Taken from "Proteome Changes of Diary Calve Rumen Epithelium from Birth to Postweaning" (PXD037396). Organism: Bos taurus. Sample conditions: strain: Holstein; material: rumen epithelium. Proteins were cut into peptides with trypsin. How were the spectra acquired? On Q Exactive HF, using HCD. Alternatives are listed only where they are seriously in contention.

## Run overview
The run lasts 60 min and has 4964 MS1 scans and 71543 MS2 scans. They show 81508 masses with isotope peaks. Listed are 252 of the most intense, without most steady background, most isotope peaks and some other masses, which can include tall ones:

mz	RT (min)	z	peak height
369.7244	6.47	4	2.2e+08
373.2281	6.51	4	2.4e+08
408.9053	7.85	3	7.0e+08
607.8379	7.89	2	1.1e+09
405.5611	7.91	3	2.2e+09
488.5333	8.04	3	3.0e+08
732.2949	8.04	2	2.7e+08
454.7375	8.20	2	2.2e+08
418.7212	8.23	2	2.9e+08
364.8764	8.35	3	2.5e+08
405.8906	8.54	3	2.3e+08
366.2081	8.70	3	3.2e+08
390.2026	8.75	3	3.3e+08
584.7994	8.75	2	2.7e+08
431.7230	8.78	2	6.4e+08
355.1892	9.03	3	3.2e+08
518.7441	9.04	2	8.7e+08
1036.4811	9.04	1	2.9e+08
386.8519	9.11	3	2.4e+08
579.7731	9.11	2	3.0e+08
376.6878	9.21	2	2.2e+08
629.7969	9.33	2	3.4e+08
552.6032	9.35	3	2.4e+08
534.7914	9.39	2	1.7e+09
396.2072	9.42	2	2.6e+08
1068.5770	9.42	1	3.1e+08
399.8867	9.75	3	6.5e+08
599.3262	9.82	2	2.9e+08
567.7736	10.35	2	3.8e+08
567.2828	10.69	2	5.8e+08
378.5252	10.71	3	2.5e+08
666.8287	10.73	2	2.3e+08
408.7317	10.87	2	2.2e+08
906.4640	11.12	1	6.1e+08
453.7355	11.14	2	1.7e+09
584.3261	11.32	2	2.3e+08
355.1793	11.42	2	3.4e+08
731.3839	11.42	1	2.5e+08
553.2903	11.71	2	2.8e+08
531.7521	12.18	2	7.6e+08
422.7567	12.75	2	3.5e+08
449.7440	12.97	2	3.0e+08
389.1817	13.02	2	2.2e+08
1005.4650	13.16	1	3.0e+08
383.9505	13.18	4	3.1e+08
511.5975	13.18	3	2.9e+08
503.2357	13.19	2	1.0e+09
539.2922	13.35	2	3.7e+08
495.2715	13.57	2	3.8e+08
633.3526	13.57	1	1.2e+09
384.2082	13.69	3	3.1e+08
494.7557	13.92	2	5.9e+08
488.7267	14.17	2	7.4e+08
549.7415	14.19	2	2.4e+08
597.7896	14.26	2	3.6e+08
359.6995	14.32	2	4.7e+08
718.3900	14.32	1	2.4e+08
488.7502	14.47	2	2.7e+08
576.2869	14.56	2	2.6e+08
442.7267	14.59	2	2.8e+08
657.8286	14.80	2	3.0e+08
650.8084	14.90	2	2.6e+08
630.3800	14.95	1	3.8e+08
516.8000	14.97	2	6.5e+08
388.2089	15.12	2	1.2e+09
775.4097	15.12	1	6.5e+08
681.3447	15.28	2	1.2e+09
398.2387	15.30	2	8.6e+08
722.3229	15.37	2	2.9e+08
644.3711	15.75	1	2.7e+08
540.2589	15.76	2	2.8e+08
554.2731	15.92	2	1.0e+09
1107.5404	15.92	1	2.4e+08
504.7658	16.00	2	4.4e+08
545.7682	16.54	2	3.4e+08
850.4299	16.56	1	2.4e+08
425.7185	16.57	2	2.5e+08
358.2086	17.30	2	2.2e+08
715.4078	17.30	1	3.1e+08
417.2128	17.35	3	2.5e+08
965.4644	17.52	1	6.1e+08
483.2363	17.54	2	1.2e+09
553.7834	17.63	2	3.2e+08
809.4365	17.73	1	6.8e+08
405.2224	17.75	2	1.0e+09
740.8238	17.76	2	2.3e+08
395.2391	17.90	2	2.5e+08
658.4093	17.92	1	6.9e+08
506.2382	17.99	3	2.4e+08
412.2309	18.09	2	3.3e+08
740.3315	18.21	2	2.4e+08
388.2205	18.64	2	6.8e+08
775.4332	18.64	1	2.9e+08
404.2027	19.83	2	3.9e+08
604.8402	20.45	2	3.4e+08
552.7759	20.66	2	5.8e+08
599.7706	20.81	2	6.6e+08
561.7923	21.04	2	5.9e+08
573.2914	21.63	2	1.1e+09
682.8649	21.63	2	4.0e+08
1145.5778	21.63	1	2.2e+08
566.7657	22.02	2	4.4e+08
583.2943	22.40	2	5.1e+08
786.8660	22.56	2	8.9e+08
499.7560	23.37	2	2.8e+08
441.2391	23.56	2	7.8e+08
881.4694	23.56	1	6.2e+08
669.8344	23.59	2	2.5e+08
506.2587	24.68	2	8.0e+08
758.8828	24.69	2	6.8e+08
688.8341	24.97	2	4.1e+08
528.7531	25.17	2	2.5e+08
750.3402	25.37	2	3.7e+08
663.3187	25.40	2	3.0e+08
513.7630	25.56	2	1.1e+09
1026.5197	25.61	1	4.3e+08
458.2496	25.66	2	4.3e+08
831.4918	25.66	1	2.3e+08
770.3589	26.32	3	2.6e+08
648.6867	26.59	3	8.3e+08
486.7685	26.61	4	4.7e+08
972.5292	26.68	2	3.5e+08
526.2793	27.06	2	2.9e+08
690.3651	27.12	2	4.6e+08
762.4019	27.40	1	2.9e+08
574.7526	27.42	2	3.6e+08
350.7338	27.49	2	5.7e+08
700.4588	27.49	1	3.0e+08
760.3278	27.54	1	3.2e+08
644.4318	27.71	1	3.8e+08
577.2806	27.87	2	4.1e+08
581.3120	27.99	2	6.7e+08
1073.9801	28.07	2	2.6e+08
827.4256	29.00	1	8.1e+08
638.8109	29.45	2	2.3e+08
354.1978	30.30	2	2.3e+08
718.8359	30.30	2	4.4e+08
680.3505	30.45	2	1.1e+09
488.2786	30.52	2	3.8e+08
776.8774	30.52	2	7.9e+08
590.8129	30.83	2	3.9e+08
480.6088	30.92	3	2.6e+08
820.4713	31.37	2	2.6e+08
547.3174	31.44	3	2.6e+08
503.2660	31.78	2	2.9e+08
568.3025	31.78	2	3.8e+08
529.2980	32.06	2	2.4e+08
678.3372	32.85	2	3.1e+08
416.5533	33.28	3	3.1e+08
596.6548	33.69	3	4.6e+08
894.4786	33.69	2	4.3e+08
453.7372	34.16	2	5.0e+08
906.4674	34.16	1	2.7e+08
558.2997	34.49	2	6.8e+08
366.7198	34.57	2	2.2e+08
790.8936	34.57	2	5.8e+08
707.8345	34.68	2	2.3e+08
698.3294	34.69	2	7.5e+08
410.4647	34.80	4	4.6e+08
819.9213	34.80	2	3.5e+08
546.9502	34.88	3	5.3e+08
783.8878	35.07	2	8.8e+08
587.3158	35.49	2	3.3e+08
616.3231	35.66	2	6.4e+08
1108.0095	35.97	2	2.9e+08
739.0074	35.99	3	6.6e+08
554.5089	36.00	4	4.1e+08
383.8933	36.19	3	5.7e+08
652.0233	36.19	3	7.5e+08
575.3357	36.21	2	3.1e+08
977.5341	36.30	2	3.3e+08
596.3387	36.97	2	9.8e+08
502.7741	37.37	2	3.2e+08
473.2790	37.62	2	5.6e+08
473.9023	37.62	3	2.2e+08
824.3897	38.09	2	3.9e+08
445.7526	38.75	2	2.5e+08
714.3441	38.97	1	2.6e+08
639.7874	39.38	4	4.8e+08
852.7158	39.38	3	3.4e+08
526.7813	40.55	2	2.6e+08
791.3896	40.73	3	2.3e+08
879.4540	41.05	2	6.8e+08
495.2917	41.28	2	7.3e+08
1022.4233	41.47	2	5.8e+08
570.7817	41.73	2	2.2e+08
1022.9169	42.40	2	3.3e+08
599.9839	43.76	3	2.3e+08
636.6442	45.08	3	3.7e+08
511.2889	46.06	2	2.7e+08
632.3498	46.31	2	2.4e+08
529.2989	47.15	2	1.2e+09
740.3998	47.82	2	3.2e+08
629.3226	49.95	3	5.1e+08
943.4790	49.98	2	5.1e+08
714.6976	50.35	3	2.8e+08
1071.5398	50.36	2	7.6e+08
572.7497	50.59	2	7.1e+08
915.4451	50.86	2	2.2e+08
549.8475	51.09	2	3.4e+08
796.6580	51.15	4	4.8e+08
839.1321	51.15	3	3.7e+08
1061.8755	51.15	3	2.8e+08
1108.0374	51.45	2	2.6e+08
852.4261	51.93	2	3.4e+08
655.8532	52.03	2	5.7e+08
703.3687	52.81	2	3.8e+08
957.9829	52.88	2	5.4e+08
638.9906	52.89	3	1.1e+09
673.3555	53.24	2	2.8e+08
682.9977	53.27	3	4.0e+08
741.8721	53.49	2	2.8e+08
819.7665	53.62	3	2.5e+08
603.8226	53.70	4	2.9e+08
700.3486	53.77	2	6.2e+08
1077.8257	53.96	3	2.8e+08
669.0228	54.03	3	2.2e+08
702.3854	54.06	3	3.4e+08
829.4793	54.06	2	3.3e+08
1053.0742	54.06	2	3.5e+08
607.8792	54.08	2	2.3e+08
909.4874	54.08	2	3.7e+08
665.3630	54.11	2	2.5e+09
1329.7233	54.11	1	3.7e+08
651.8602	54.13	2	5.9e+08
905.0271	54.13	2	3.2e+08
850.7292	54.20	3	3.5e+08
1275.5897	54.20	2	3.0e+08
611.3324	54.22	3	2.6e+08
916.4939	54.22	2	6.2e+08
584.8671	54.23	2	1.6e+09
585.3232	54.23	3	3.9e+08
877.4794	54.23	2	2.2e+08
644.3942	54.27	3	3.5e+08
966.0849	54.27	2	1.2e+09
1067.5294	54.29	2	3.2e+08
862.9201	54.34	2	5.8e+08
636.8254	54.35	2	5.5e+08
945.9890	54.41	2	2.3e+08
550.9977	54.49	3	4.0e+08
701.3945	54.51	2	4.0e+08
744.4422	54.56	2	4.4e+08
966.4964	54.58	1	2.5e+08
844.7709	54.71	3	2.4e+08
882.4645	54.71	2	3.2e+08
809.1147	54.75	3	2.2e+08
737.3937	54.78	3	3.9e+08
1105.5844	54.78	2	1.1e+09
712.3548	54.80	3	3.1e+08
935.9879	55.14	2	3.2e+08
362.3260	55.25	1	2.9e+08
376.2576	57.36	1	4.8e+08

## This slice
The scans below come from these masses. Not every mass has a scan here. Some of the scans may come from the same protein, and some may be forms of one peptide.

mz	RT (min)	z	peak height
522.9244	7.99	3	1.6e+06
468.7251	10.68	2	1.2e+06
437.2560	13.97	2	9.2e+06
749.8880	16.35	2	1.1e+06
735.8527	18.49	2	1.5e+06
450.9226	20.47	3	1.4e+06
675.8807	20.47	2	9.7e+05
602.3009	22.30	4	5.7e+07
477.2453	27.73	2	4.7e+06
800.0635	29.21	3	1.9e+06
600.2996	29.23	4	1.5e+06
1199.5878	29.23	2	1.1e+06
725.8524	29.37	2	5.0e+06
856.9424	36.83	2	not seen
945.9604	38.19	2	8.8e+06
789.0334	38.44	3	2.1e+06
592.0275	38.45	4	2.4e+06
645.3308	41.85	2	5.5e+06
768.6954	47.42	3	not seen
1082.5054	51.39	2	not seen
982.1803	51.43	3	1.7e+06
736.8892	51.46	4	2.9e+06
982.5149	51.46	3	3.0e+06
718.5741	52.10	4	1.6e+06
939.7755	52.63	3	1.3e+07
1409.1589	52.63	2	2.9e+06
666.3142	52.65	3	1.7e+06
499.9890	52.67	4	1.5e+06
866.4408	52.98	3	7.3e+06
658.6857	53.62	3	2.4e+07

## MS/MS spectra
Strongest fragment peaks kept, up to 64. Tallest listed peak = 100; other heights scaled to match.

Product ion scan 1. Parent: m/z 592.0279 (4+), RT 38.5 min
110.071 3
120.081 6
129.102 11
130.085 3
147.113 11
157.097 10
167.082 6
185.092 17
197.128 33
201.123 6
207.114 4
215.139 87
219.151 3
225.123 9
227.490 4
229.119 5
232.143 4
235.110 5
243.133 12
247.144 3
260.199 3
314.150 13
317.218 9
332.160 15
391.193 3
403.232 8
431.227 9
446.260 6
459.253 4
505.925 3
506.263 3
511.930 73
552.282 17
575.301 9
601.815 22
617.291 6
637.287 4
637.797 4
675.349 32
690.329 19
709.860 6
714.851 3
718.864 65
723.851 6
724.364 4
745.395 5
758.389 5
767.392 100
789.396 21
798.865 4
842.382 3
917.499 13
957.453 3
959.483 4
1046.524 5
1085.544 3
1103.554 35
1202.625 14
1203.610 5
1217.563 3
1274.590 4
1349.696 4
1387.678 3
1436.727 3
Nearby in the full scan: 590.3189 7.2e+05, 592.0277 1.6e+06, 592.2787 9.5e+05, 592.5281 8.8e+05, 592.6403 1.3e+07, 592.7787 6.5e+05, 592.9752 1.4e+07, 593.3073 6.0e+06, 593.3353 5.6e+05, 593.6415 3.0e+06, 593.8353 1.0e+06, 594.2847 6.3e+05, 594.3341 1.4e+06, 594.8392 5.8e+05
Plausible peptides:
1) IDINPESPDHYLVDHC[Carbamidomethyl]IDGR (90%)
Source protein: Fatty acid synthase (FASN, Q71SP7)
Explained peaks:
* 232.14 = y2
* 798.87 = y13^2+
* 842.38 = y14^2+
* 637.29 = y16^3+
* 229.12 = b2
* 201.12 = a2
* 110.07 = imm H

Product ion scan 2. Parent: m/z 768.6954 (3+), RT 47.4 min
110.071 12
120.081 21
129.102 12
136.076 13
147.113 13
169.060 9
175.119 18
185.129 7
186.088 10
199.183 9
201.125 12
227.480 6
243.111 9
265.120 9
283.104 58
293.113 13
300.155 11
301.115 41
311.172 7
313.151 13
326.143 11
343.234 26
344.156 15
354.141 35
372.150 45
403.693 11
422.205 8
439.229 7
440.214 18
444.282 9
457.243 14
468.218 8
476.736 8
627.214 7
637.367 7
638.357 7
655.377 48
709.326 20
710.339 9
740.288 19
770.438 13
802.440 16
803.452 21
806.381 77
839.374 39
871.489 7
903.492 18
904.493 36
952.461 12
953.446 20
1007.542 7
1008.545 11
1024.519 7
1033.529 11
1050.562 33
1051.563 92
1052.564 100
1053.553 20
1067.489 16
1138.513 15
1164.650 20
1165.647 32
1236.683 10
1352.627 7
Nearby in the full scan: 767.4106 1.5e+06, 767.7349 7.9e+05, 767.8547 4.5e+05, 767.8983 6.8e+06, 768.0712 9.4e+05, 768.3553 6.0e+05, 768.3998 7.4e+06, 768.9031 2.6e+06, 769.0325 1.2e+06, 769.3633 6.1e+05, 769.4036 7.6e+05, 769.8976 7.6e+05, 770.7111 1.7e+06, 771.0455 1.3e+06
Plausible peptides:
1) MGHGDEIVLADVNFPSSSIC[Carbamidomethyl]R (90%)
Source protein: L-fucose mutarotase (FUOM, A0ABI0P3S4)
Explained peaks:
* 175.12 = y1
* 709.33 = y6
* 806.38 = y7
* 403.69 = y7^2+
* 953.45 = y8
* 1067.49 = y9
* 1352.63 = y12
* 627.21 = b6
* 839.37 = b8
* 952.46 = b9
* 476.74 = b9^2+
* 1138.51 = b11
* 468.22 = y8-18^2+
* 300.16 = internal LAD
* 110.07 = imm H
* 120.08 = imm F

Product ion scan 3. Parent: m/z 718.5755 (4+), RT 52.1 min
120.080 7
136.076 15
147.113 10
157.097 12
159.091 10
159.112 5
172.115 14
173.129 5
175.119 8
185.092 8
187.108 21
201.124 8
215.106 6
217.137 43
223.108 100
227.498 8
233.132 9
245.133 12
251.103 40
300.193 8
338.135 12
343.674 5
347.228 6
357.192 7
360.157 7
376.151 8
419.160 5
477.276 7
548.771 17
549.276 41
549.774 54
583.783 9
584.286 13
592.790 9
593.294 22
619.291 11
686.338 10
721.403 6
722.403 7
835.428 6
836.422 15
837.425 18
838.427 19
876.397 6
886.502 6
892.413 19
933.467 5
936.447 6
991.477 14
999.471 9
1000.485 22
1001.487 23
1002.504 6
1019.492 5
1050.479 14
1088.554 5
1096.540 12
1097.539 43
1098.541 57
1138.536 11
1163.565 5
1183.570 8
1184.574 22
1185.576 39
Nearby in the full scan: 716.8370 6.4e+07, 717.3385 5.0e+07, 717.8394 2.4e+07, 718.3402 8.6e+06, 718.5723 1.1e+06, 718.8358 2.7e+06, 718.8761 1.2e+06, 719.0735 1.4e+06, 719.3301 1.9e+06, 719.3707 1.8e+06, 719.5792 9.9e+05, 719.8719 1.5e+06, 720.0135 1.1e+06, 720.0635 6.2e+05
Plausible peptides:
1) MIDVDSLTDKEC[Carbamidomethyl]DWLNSYHLTC[Carbamidomethyl]R (90%)
Source protein: Xaa-Pro aminopeptidase 1 (XPNPEP1, Q1JPJ2)
Explained peaks:
* 175.12 = y1
* 549.28 = y4
* 686.34 = y5
* 343.67 = y5^2+
* 936.45 = y7
* 1050.48 = y8
* 1163.57 = y9
* 876.40 = y21^3+
* 245.13 = b2
* 360.16 = b3
* 217.14 = a2
* 136.08 = imm Y
* 159.09 = imm W

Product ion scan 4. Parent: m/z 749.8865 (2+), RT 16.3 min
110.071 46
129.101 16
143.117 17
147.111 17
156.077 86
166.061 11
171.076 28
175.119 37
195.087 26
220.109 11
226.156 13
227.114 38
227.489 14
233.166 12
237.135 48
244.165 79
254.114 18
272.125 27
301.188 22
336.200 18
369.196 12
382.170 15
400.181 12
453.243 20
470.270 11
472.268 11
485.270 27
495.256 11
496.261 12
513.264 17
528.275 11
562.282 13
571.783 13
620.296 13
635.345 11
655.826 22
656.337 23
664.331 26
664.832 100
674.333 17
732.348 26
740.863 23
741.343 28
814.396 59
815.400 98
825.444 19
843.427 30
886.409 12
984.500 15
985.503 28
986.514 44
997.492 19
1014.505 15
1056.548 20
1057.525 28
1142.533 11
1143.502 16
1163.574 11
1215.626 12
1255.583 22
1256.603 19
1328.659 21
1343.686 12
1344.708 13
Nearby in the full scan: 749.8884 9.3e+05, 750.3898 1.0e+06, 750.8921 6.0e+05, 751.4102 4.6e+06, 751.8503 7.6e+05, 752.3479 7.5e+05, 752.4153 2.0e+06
Plausible peptides:
1) VHVNHSPSISTLAH (65%)
Source protein: Calcium-activated chloride channel regulator 2 (CLCA2, A0A3Q1LZW2), if the peptide is right
Explained peaks:
* 156.08 = y1
* 227.11 = y2
* 528.28 = y5
* 825.44 = y8
* 1163.57 = y11
* 237.14 = b2
* 336.20 = b3
* 674.33 = b6
* 1343.69 = b13
* 656.34 = b6-18
* 571.78 = b11-17^2+
* 254.11 = internal SPS-18
* 272.13 = internal SPS
* 110.07 = imm H

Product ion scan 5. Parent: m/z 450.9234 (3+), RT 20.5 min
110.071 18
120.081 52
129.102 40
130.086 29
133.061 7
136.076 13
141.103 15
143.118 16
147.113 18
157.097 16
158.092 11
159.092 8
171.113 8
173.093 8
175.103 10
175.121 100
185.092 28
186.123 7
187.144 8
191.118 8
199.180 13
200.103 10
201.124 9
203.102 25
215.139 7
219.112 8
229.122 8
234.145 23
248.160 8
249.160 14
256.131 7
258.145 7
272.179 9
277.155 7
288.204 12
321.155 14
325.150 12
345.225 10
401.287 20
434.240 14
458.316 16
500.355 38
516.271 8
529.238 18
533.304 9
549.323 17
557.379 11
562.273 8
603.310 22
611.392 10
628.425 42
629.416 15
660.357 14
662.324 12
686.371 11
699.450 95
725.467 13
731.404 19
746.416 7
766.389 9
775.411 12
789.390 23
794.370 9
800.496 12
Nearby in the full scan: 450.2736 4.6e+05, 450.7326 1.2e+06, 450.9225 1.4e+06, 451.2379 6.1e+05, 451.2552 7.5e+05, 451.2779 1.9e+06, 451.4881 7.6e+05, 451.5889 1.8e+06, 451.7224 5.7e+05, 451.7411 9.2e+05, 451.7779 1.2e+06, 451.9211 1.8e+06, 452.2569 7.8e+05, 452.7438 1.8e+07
Plausible peptides:
1) GREEGPPAVIVAR (99%)
Source protein: Collagen alpha-1(VII) chain (COL7A1, A0AAA9TK71)
Explained peaks:
* 175.12 = y1
* 345.23 = y3
* 458.32 = y4
* 557.38 = y5
* 628.43 = y6
* 725.47 = y7
* 529.24 = b5
* 794.37 = b8
* 158.09 = y1-17
* 611.39 = y6-17
* 766.39 = a8
Apparently also in the isolation window: TTAQVLIR (2+), giving b2 203.10, y2 288.20, y3 401.29, y4 500.36, y6 699.45, y7 800.50

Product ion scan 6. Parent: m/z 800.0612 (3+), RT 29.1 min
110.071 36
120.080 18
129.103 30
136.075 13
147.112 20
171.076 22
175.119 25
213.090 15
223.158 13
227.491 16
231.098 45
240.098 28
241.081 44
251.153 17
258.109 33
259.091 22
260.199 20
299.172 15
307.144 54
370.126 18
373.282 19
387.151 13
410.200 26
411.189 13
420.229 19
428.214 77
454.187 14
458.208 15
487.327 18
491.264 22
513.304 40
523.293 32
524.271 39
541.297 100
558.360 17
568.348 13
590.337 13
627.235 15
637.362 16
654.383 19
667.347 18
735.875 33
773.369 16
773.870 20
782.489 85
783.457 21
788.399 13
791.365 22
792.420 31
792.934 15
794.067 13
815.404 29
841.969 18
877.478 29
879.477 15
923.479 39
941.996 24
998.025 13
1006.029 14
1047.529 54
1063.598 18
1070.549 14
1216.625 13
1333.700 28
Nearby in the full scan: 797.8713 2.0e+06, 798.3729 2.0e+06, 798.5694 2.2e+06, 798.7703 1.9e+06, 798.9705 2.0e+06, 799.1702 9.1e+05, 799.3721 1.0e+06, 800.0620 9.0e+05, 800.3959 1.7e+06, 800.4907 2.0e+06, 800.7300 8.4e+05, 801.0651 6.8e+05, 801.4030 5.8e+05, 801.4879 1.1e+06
Plausible peptides:
1) EEEQEAVLHGTKPTQMVALC[Carbamidomethyl]K (99%)
Source protein: Fatty acid synthase (FASN, Q71SP7)
Explained peaks:
* 147.11 = y1
* 307.14 = y2
* 420.23 = y3
* 491.26 = y4
* 590.34 = y5
* 1047.53 = y9
* 524.27 = y9^2+
* 1333.70 = y12
* 667.35 = y12^2+
* 735.88 = y13^2+
* 792.42 = y14^2+
* 841.97 = y15^2+
* 877.48 = y16^2+
* 942.00 = y17^2+
* 1006.03 = y18^2+
* 1070.55 = y19^2+
* 259.09 = b2
* 129.10 = y1-18
* 241.08 = b2-18
* 370.13 = b3-18
* 627.24 = b5-18
* 231.10 = a2
* 794.07 = parent-18^3+
* 387.15 = internal EEQ
* 428.21 = internal QEAV
* 458.21 = internal PTQM
* 110.07 = imm H

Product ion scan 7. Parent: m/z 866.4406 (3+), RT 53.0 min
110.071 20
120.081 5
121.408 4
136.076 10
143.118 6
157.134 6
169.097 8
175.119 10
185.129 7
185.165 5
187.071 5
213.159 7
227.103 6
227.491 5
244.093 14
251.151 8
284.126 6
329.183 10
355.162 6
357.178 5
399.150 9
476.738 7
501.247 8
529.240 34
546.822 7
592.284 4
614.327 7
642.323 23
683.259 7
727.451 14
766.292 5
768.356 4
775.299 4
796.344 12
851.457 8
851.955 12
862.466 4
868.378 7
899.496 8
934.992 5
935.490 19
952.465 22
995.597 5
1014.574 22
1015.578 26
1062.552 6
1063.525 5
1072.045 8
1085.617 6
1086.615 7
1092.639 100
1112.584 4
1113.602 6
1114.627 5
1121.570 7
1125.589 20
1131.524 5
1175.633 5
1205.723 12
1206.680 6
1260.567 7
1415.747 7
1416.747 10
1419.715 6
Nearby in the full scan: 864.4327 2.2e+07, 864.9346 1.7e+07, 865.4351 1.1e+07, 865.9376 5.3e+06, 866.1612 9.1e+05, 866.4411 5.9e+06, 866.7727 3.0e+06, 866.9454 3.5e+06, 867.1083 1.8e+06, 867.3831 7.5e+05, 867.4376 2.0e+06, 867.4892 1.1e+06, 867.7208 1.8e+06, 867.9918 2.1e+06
Plausible peptides:
1) GEGIVN[Deamidated]GTPEQVWDC[Carbamidomethyl]VKPLAGTLR (75%)
2) GEGIVNGTPEQVWDC[Carbamidomethyl]VKPLAGTLR isolated at M+1 (5%)
Source protein: StAR-related lipid transfer protein 5 (STARD5, A1A4M6)
Explained peaks for the first candidate:
* 175.12 = y1
* 727.45 = y7
* 1114.63 = y10
* 1415.75 = y12
* 934.99 = y16^2+
* 187.07 = b2
* 244.09 = b3
* 357.18 = b4
* 329.18 = a4
* 1416.75 = y12 M+1

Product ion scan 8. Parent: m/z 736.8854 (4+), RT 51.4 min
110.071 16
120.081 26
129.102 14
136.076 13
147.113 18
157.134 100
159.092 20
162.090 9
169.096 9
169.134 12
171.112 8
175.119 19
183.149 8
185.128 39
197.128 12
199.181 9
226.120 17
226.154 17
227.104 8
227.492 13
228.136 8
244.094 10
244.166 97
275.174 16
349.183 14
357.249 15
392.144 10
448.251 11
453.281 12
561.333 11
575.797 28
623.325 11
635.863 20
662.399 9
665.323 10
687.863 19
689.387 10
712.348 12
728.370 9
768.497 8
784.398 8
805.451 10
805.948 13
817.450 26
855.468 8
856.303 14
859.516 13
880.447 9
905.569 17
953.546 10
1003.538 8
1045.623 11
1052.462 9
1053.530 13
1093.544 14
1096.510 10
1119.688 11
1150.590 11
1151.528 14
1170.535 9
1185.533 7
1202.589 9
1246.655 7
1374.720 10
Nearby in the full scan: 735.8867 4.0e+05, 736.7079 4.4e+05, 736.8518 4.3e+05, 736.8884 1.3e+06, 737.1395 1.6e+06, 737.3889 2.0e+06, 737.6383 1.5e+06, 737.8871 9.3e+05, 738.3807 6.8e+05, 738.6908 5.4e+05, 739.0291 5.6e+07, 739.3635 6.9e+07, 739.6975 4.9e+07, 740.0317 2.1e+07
Plausible peptides:
1) ALDQNMEHTPVVFEDVTLHQAVILPK (90%)
Source protein: Fatty acid synthase (FASN, Q71SP7)
Explained peaks:
* 147.11 = y1
* 244.17 = y2
* 357.25 = y3
* 768.50 = y7
* 453.28 = y8^2+
* 1119.69 = y10
* 805.45 = y14^2+
* 185.13 = b2
* 129.10 = y1-18
* 226.15 = y2-18
* 157.13 = a2
* 392.14 = internal FED
* 110.07 = imm H
* 120.08 = imm F
* 805.95 = y14^2+ M+1

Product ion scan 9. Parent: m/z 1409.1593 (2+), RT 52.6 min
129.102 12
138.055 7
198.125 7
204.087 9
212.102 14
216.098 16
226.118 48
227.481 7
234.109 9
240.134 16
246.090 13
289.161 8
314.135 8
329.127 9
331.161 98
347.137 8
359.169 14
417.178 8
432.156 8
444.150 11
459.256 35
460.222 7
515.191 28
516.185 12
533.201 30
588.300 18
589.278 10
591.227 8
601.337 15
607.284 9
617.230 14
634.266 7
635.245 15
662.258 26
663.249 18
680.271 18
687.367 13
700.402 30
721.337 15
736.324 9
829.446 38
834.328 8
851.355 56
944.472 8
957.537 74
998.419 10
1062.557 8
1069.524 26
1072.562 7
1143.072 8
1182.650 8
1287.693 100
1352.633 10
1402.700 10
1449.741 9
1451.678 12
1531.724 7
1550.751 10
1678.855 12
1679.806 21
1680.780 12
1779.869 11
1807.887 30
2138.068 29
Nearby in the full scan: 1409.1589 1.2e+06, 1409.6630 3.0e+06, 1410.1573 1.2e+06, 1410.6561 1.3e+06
Plausible peptides:
1) ADMNTFPNFTFEDPKFEVVEKPQS (99%)
Source protein: ATP synthase peripheral stalk subunit F6, mitochondrial (ATP5PF, P02721)
Explained peaks:
* 234.11 = y2
* 331.16 = y3
* 459.26 = y4
* 588.30 = y5
* 687.37 = y6
* 1062.56 = y9
* 1287.69 = y11
* 1402.70 = y12
* 1678.86 = y14
* 1779.87 = y15
* 2138.07 = y18
* 1069.52 = y18^2+
* 1143.07 = y19^2+
* 432.16 = b4
* 533.20 = b5
* 680.27 = b6
* 216.10 = y2-18
* 314.14 = y3-17
* 515.19 = b5-18
* 516.19 = b5-17
* 662.26 = b6-18
* 663.25 = b6-17
* 198.13 = internal PQ-28
* 212.10 = internal PN
* 226.12 = internal PQ
* 246.09 = internal MN
* 329.13 = internal MNT-18
* 347.14 = internal MNT
* 359.17 = internal FPN
* 460.22 = internal NTFP
* 601.34 = internal PKFEV
* 607.28 = internal PNFTF
* 700.40 = internal PKFEVV

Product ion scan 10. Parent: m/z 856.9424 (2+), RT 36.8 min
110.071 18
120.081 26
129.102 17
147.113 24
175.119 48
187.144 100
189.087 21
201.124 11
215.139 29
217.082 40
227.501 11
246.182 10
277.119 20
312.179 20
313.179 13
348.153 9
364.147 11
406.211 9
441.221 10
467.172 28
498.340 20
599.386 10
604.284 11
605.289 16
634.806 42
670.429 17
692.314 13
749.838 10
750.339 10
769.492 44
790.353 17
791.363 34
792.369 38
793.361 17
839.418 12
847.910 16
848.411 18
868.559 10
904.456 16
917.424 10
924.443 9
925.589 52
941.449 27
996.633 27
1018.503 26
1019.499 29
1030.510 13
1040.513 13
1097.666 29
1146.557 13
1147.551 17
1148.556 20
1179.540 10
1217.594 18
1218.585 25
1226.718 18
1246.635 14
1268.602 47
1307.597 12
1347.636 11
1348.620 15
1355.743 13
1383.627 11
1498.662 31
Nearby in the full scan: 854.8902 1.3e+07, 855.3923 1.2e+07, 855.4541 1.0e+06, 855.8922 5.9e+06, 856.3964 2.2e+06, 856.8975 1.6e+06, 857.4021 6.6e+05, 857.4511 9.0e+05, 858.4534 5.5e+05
Plausible peptides:
1) NDQEETAGVVATPLIR (99%)
Source protein: BoLa class II histocompatibility antigen, DQB*0101 beta chain (BoLA-DQB, Q9TVC8)
Explained peaks:
* 175.12 = y1
* 498.34 = y4
* 599.39 = y5
* 670.43 = y6
* 769.49 = y7
* 868.56 = y8
* 925.59 = y9
* 996.63 = y10
* 1097.67 = y11
* 1226.72 = y12
* 1355.74 = y13

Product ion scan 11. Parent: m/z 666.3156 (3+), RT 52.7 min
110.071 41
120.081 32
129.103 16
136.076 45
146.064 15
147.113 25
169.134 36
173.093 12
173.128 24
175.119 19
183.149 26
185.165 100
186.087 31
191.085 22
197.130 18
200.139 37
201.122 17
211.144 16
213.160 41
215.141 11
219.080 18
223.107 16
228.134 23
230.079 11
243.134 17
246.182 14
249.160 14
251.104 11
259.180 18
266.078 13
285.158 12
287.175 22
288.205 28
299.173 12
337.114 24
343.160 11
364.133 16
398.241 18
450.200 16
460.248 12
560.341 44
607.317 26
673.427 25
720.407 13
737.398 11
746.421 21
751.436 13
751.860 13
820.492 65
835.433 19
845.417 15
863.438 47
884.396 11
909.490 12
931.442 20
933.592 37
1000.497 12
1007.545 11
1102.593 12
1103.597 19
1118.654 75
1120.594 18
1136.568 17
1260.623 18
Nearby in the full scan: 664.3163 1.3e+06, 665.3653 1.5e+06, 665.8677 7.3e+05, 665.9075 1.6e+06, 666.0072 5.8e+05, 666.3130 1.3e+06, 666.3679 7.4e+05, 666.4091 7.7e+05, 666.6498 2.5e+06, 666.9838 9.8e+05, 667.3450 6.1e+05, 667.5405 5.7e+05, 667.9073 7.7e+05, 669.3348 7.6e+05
Plausible peptides:
1) MSYLELMEHPFFTSHK (90%)
Source protein: mitogen-activated protein kinase kinase (MAP2K3, A4IFH7)
Explained peaks:
* 147.11 = y1
* 863.44 = y7
* 1000.50 = y8
* 751.86 = y12^2+
* 219.08 = b2
* 129.10 = y1-18
* 364.13 = b3-18
* 191.09 = a2
* 110.07 = imm H
* 120.08 = imm F
* 136.08 = imm Y
Apparently also in the isolation window: LVGQIFLGGSIVK (2+), giving b2 213.16, y2 246.18, b4 398.24, y6 560.34, y7 673.43, y8 820.49, y11 1118.65

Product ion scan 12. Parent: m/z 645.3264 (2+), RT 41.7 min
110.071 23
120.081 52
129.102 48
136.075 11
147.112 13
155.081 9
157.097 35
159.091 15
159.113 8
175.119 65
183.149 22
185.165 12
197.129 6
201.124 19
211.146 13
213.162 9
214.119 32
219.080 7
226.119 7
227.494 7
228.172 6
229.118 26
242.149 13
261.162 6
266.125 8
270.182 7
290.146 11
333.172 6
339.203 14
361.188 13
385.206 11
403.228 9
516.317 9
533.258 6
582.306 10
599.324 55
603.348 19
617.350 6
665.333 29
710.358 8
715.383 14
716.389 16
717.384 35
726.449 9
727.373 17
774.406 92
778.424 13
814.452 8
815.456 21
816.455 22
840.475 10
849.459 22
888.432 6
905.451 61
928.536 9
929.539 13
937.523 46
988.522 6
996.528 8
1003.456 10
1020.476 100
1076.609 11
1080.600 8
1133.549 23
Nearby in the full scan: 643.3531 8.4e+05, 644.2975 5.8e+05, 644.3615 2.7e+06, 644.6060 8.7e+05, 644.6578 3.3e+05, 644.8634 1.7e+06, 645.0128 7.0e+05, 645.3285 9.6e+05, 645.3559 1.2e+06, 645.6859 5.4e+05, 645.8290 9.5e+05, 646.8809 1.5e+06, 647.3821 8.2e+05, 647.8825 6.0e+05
Plausible peptides:
1) GVIDMGNSLIDR (99%)
Source protein: Spectrin alpha chain, non-erythrocytic 1 (SPTAN1, A0A3Q1N827)
Explained peaks:
* 175.12 = y1
* 290.15 = y2
* 403.23 = y3
* 516.32 = y4
* 603.35 = y5
* 717.38 = y6
* 774.41 = y7
* 905.45 = y8
* 1020.48 = y9
* 1133.55 = y10
* 157.10 = b2
* 270.18 = b3
* 385.21 = b4
* 888.43 = y8-17
* 1003.46 = y9-17
* 129.10 = a2
* 201.12 = internal SL
* 229.12 = internal ID
Apparently also in the isolation window: HQTLQGLAFPLQPQAQR (3+), giving b2 266.13, y5 599.32, b6 665.33, b7 778.42, b8 849.46, y8 937.52, b9 996.53

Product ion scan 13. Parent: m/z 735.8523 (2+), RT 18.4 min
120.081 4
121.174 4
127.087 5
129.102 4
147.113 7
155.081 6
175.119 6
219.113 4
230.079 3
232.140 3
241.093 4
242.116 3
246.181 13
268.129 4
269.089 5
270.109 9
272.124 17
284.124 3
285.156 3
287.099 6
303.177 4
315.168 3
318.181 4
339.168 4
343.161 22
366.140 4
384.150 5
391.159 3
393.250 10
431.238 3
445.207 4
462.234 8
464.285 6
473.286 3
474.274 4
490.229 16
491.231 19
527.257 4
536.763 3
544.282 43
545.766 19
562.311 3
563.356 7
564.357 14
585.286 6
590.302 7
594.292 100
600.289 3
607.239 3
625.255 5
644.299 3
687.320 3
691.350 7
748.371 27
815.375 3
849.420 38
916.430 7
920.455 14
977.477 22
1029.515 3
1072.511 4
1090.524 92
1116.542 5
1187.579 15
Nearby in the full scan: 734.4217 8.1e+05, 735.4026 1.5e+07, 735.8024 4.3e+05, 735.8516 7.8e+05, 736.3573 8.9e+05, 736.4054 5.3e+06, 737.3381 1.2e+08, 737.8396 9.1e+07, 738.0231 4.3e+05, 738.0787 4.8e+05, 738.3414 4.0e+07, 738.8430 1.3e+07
Plausible peptides:
1) GPEASITQSPAC[Carbamidomethyl]PR (99%)
Source protein: Collagen alpha-1(VII) chain (COL7A1, A0AAA9TK71)
Explained peaks:
* 175.12 = y1
* 600.29 = y5
* 687.32 = y6
* 815.38 = y7
* 916.43 = y8
* 1029.52 = y9
* 1116.54 = y10
* 1187.58 = y11
* 594.29 = y11^2+
* 155.08 = b2
* 284.12 = b3
* 585.29 = y11-18^2+
* 127.09 = a2

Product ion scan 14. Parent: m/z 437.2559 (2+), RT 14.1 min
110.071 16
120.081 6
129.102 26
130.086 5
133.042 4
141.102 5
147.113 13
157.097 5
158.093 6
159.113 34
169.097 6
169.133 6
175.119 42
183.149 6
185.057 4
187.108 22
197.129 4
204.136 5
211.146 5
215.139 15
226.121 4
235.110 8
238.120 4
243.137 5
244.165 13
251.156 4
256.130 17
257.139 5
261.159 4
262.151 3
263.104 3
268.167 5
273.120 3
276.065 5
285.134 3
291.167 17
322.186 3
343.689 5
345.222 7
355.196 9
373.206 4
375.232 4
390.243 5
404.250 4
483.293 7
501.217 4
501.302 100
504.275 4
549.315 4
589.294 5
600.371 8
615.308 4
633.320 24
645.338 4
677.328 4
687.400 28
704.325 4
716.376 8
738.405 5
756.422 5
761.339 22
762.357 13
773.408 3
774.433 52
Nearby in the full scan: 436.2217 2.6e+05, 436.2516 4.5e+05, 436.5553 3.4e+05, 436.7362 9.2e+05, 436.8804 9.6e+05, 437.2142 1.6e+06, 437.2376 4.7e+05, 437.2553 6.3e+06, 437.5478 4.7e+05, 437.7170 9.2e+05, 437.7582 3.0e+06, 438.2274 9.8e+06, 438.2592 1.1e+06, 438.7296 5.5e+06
Plausible peptides:
1) VSSVPSGLK (75%)
Explained peaks:
* 147.11 = y1
* 404.25 = y4
* 501.30 = y5
* 251.16 = y5^2+
* 600.37 = y6
* 687.40 = y7
* 774.43 = y8
* 187.11 = b2
* 373.21 = b4
* 129.10 = y1-18
* 130.09 = y1-17
* 483.29 = y5-18
* 756.42 = y8-18
* 169.10 = b2-18
* 256.13 = b3-18
* 355.20 = b4-18
* 159.11 = a2
* 169.13 = internal VP-28
* 197.13 = internal VP

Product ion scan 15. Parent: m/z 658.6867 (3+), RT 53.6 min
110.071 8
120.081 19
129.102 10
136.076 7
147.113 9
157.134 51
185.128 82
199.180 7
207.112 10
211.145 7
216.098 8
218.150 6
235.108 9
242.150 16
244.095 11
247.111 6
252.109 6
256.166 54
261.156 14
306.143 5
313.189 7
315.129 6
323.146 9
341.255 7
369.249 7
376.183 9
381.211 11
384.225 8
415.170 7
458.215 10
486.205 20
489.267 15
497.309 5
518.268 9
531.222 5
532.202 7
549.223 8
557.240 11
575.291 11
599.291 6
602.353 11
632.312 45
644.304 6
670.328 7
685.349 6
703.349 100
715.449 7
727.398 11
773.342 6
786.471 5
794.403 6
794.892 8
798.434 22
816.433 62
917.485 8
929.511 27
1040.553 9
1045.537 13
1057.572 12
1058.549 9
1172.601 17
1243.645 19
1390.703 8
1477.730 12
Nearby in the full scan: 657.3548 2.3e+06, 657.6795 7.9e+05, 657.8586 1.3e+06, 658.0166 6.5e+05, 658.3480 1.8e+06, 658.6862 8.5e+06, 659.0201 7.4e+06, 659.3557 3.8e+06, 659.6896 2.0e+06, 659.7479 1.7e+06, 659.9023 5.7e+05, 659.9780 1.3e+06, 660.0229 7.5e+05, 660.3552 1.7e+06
Plausible peptides:
1) IAALQSFADQLIAGGHYAK (99%)
Source protein: Spectrin alpha chain, non-erythrocytic 1 (SPTAN1, A0A3Q1N827)
Explained peaks:
* 147.11 = y1
* 218.15 = y2
* 381.21 = y3
* 518.27 = y4
* 575.29 = y5
* 632.31 = y6
* 703.35 = y7
* 816.43 = y8
* 929.51 = y9
* 1057.57 = y10
* 1172.60 = y11
* 1243.65 = y12
* 1390.70 = y13
* 1477.73 = y14
* 185.13 = b2
* 256.17 = b3
* 369.25 = b4
* 497.31 = b5
* 917.49 = b9
* 1045.54 = b10
* 129.10 = y1-18
* 1040.55 = y10-17
* 794.40 = y15-18^2+
* 794.89 = y15-17^2+
* 157.13 = a2
* 341.26 = a4
* 207.11 = internal SF-28
* 216.10 = internal QS
* 235.11 = internal SF
* 242.15 = internal LQ
* 252.11 = internal GGH
* 306.14 = internal SFA
* 315.13 = internal ADQ
* 323.15 = internal AGGH
* 384.23 = internal AALQ
* 415.17 = internal GGHY
* 110.07 = imm H
* 120.08 = imm F
* 136.08 = imm Y

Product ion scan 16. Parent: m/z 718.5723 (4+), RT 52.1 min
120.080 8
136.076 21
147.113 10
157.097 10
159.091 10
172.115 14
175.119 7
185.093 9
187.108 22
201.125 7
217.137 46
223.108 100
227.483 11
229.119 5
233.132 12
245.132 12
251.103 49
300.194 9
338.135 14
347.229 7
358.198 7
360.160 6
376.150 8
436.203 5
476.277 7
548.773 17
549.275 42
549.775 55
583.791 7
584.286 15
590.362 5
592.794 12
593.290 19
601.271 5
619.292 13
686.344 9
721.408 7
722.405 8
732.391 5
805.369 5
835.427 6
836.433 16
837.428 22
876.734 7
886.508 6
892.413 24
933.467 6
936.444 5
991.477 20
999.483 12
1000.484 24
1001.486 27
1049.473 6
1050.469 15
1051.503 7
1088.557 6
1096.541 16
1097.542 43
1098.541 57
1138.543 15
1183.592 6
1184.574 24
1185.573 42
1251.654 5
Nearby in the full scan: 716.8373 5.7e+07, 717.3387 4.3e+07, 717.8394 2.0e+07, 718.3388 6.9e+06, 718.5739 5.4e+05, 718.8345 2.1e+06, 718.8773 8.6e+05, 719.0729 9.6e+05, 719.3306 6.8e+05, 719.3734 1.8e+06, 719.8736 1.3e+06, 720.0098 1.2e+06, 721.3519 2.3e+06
The same precursor as scan 3 and at about the same time. Recurring here: that scan's b2, b3, y1, y4, y5, y7 and y8.
Plausible peptides:
1) MIDVDSLTDKEC[Carbamidomethyl]DWLNSYHLTC[Carbamidomethyl]R (90%)
Source protein: Xaa-Pro aminopeptidase 1 (XPNPEP1, Q1JPJ2)
Explained peaks:
* 175.12 = y1
* 436.20 = y3
* 549.28 = y4
* 686.34 = y5
* 936.44 = y7
* 1050.47 = y8
* 1049.47 = y16^2+
* 245.13 = b2
* 360.16 = b3
* 217.14 = a2
* 136.08 = imm Y
* 159.09 = imm W

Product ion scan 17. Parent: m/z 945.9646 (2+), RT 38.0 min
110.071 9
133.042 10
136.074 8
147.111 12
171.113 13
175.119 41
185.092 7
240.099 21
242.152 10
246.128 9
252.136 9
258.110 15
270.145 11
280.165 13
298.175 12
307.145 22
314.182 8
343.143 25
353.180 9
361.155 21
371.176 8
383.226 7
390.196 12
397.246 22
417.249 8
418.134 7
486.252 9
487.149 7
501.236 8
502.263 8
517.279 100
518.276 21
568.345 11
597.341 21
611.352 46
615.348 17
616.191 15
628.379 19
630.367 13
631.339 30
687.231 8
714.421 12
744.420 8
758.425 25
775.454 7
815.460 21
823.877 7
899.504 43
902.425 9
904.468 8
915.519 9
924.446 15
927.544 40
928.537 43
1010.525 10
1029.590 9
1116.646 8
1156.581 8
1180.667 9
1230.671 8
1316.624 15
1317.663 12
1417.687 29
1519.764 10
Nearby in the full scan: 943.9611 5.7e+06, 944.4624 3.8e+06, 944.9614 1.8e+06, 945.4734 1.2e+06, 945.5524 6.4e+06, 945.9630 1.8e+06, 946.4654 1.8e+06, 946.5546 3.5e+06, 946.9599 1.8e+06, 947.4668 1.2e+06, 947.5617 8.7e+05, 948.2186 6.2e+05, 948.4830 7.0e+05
Plausible peptides:
1) EQLDSSNSTIAILQNEK isolated at M+1 (70%)
2) EQLDSSN[Deamidated]STIAILQNEK (10%)
The extra dalton could be deamidation or an isotope peak.
Source protein: General vesicular transport factor p115 (USO1, P41541), if the peptide is right
Explained peaks for the first candidate:
* 147.11 = y1
* 390.20 = y3
* 631.34 = y5
* 744.42 = y6
* 815.46 = y7
* 928.54 = y8
* 1029.59 = y9
* 1116.65 = y10
* 1230.67 = y11
* 1519.76 = y14
* 258.11 = b2
* 501.24 = y4-17
* 240.10 = b2-18
* 353.18 = b3-18

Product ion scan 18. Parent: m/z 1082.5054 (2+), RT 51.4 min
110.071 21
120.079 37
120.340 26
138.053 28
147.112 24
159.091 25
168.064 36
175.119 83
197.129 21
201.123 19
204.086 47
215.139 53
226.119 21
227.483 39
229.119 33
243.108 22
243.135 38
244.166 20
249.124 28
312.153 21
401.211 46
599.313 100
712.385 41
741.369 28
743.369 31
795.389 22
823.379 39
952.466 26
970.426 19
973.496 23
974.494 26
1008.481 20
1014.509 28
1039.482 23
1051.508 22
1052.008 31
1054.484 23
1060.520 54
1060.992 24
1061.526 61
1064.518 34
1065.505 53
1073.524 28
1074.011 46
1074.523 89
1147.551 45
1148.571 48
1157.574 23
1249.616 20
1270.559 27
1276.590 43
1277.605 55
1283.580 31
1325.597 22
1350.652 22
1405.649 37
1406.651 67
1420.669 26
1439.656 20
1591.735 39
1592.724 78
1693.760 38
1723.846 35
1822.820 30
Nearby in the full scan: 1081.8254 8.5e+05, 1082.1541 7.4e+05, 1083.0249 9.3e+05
Plausible peptides: none found

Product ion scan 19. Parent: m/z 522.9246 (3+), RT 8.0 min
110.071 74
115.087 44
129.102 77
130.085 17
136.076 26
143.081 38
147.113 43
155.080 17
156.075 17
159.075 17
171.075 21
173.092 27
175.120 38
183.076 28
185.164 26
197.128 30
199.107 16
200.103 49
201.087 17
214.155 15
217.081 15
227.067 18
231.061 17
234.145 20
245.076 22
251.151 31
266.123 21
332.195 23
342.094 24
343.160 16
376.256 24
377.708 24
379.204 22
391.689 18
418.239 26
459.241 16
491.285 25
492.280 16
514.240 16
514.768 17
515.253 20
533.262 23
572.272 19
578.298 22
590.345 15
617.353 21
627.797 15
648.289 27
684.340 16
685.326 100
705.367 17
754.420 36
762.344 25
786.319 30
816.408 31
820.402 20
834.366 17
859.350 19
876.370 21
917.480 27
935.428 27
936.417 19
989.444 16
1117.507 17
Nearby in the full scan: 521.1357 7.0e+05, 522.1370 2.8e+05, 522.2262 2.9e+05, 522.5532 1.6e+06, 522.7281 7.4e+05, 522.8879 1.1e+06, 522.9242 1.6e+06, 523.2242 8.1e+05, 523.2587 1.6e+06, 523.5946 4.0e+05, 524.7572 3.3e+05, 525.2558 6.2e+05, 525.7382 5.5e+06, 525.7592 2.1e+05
Plausible peptides:
1) AQLHQINNDDDRK (99%)
Source protein: Calcium-activated chloride channel regulator 2 (CLCA2, A0A3Q1LZW2)
Explained peaks:
* 147.11 = y1
* 418.24 = y3
* 533.26 = y4
* 648.29 = y5
* 762.34 = y6
* 876.37 = y7
* 989.44 = y8
* 1117.51 = y9
* 627.80 = y10^2+
* 684.34 = y11^2+
* 200.10 = b2
* 578.30 = b5
* 129.10 = y1-18
* 130.09 = y1-17
* 515.25 = y4-18
* 859.35 = y7-17
* 183.08 = b2-17
* 379.20 = internal QLH
* 110.07 = imm H

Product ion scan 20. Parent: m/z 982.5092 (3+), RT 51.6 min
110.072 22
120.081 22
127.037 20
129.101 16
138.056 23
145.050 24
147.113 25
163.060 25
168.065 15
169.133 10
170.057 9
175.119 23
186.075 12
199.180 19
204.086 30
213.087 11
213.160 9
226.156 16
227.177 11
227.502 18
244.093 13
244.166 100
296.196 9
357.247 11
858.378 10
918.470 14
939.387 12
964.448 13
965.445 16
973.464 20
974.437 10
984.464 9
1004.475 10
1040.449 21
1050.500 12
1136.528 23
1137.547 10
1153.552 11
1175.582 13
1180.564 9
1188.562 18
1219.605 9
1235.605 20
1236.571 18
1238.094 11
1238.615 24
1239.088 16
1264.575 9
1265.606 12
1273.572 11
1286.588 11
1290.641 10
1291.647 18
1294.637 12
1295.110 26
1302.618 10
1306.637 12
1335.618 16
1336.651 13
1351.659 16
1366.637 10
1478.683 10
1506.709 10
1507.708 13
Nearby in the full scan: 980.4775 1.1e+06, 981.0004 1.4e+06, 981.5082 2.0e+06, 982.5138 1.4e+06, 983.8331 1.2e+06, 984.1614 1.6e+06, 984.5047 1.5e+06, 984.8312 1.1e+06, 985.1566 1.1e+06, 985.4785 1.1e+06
Plausible peptides:
1) ALDQNMEHTPVVFEDVTLHQAVILPK isolated at M+1 (70%)
2) ALDQNMEHTPVVFEDVTLHQ[Deamidated]AVILPK (15%)
The extra dalton could be deamidation or an isotope peak.
Source protein: Fatty acid synthase (FASN, Q71SP7)
Explained peaks for the first candidate:
* 147.11 = y1
* 244.17 = y2
* 357.25 = y3
* 939.39 = b8
* 1040.45 = b9
* 1236.57 = b11
* 1335.62 = b12
* 1188.56 = b21^2+
* 1238.09 = b22^2+
* 1294.64 = b23^2+
* 129.10 = y1-18
* 226.16 = y2-18
* 296.20 = internal PVV
* 110.07 = imm H
* 120.08 = imm F

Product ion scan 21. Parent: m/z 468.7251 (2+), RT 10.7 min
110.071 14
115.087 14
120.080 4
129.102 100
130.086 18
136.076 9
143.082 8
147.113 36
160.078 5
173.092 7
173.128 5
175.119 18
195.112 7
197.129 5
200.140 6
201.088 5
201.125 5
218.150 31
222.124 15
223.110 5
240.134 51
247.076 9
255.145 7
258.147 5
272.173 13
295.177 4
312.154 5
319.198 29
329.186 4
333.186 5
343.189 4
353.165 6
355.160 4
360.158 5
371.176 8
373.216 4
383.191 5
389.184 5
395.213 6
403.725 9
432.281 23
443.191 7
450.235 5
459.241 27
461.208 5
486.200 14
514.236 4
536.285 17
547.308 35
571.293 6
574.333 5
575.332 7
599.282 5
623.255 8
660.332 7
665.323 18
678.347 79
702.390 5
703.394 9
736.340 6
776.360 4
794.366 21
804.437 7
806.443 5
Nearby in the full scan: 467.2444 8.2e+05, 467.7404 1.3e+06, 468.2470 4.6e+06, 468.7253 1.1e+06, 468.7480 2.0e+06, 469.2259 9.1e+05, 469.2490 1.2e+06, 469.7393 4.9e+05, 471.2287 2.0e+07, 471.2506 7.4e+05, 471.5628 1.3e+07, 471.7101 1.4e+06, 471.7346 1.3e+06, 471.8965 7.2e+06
Plausible peptides:
1) AAEEYTPR (99%)
Source protein: Fatty acid synthase (FASN, Q71SP7)
Explained peaks:
* 175.12 = y1
* 272.17 = y2
* 373.22 = y3
* 536.29 = y4
* 665.32 = y5
* 794.37 = y6
* 143.08 = b2
* 255.15 = y2-17
* 776.36 = y6-18
* 115.09 = a2
* 136.08 = imm Y
Apparently also in the isolation window: EKMDLTAK (2+), giving y1 147.11, y2 218.15, b2 258.15, y3 319.20, b3 389.18, y4 432.28, y5 547.31, y6 678.35, y7 806.44

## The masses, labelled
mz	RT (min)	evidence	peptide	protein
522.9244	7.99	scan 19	AQLHQINNDDDRK	CLCA2
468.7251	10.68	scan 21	AAEEYTPR	FASN
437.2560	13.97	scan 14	VSSVPSGLK (uncertain)	-
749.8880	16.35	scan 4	VHVNHSPSISTLAH (uncertain)	CLCA2, if the peptide is right
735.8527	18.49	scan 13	GPEASITQSPAC[Carbamidomethyl]PR	COL7A1
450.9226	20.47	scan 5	GREEGPPAVIVAR	COL7A1
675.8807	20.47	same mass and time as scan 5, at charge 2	GREEGPPAVIVAR	COL7A1
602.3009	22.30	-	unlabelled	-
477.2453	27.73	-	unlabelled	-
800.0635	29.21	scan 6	EEEQEAVLHGTKPTQMVALC[Carbamidomethyl]K	FASN
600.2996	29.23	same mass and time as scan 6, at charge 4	EEEQEAVLHGTKPTQMVALC[Carbamidomethyl]K	FASN
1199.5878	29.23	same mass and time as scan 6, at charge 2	EEEQEAVLHGTKPTQMVALC[Carbamidomethyl]K	FASN
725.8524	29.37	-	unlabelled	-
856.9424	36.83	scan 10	NDQEETAGVVATPLIR	BoLA-DQB
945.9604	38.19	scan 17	EQLDSSNSTIAILQNEK isolated at M+1 (uncertain)	USO1, if the peptide is right
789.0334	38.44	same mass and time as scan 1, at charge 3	IDINPESPDHYLVDHC[Carbamidomethyl]IDGR	FASN
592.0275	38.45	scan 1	IDINPESPDHYLVDHC[Carbamidomethyl]IDGR	FASN
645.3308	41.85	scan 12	GVIDMGNSLIDR	SPTAN1
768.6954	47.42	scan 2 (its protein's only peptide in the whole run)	MGHGDEIVLADVNFPSSSIC[Carbamidomethyl]R	FUOM (rests on one peptide)
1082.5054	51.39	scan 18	unlabelled	-
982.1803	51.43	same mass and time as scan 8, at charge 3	ALDQNMEHTPVVFEDVTLHQAVILPK	FASN
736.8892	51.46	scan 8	ALDQNMEHTPVVFEDVTLHQAVILPK	FASN
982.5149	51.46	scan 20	ALDQNMEHTPVVFEDVTLHQAVILPK isolated at M+1 (uncertain)	FASN
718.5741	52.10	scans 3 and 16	MIDVDSLTDKEC[Carbamidomethyl]DWLNSYHLTC[Carbamidomethyl]R	XPNPEP1
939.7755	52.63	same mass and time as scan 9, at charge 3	ADMNTFPNFTFEDPKFEVVEKPQS	ATP5PF
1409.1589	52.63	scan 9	ADMNTFPNFTFEDPKFEVVEKPQS	ATP5PF
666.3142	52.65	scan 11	MSYLELMEHPFFTSHK	MAP2K3
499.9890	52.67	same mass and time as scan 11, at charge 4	MSYLELMEHPFFTSHK	MAP2K3
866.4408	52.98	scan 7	GEGIVN[Deamidated]GTPEQVWDC[Carbamidomethyl]VKPLAGTLR (modification uncertain)	STARD5
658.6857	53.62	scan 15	IAALQSFADQLIAGGHYAK	SPTAN1

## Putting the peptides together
- Scans 1, 6, 8, 20 and 21: 4 peptides of Fatty acid synthase (FASN, Q71SP7). These scans cover residues 864-883, 902-927, 1860-1880 and 2431-2438 of its 2513 residues.
- Scans 5 and 13: 2 peptides of Collagen alpha-1(VII) chain (COL7A1, A0AAA9TK71). These scans cover residues 667-679 and 1034-1047 of its 2930 residues.
- Scans 12 and 15: 2 peptides of Spectrin alpha chain, non-erythrocytic 1 (SPTAN1, A0A3Q1N827). These scans cover residues 1501-1519 and 1613-1624 of its 2498 residues.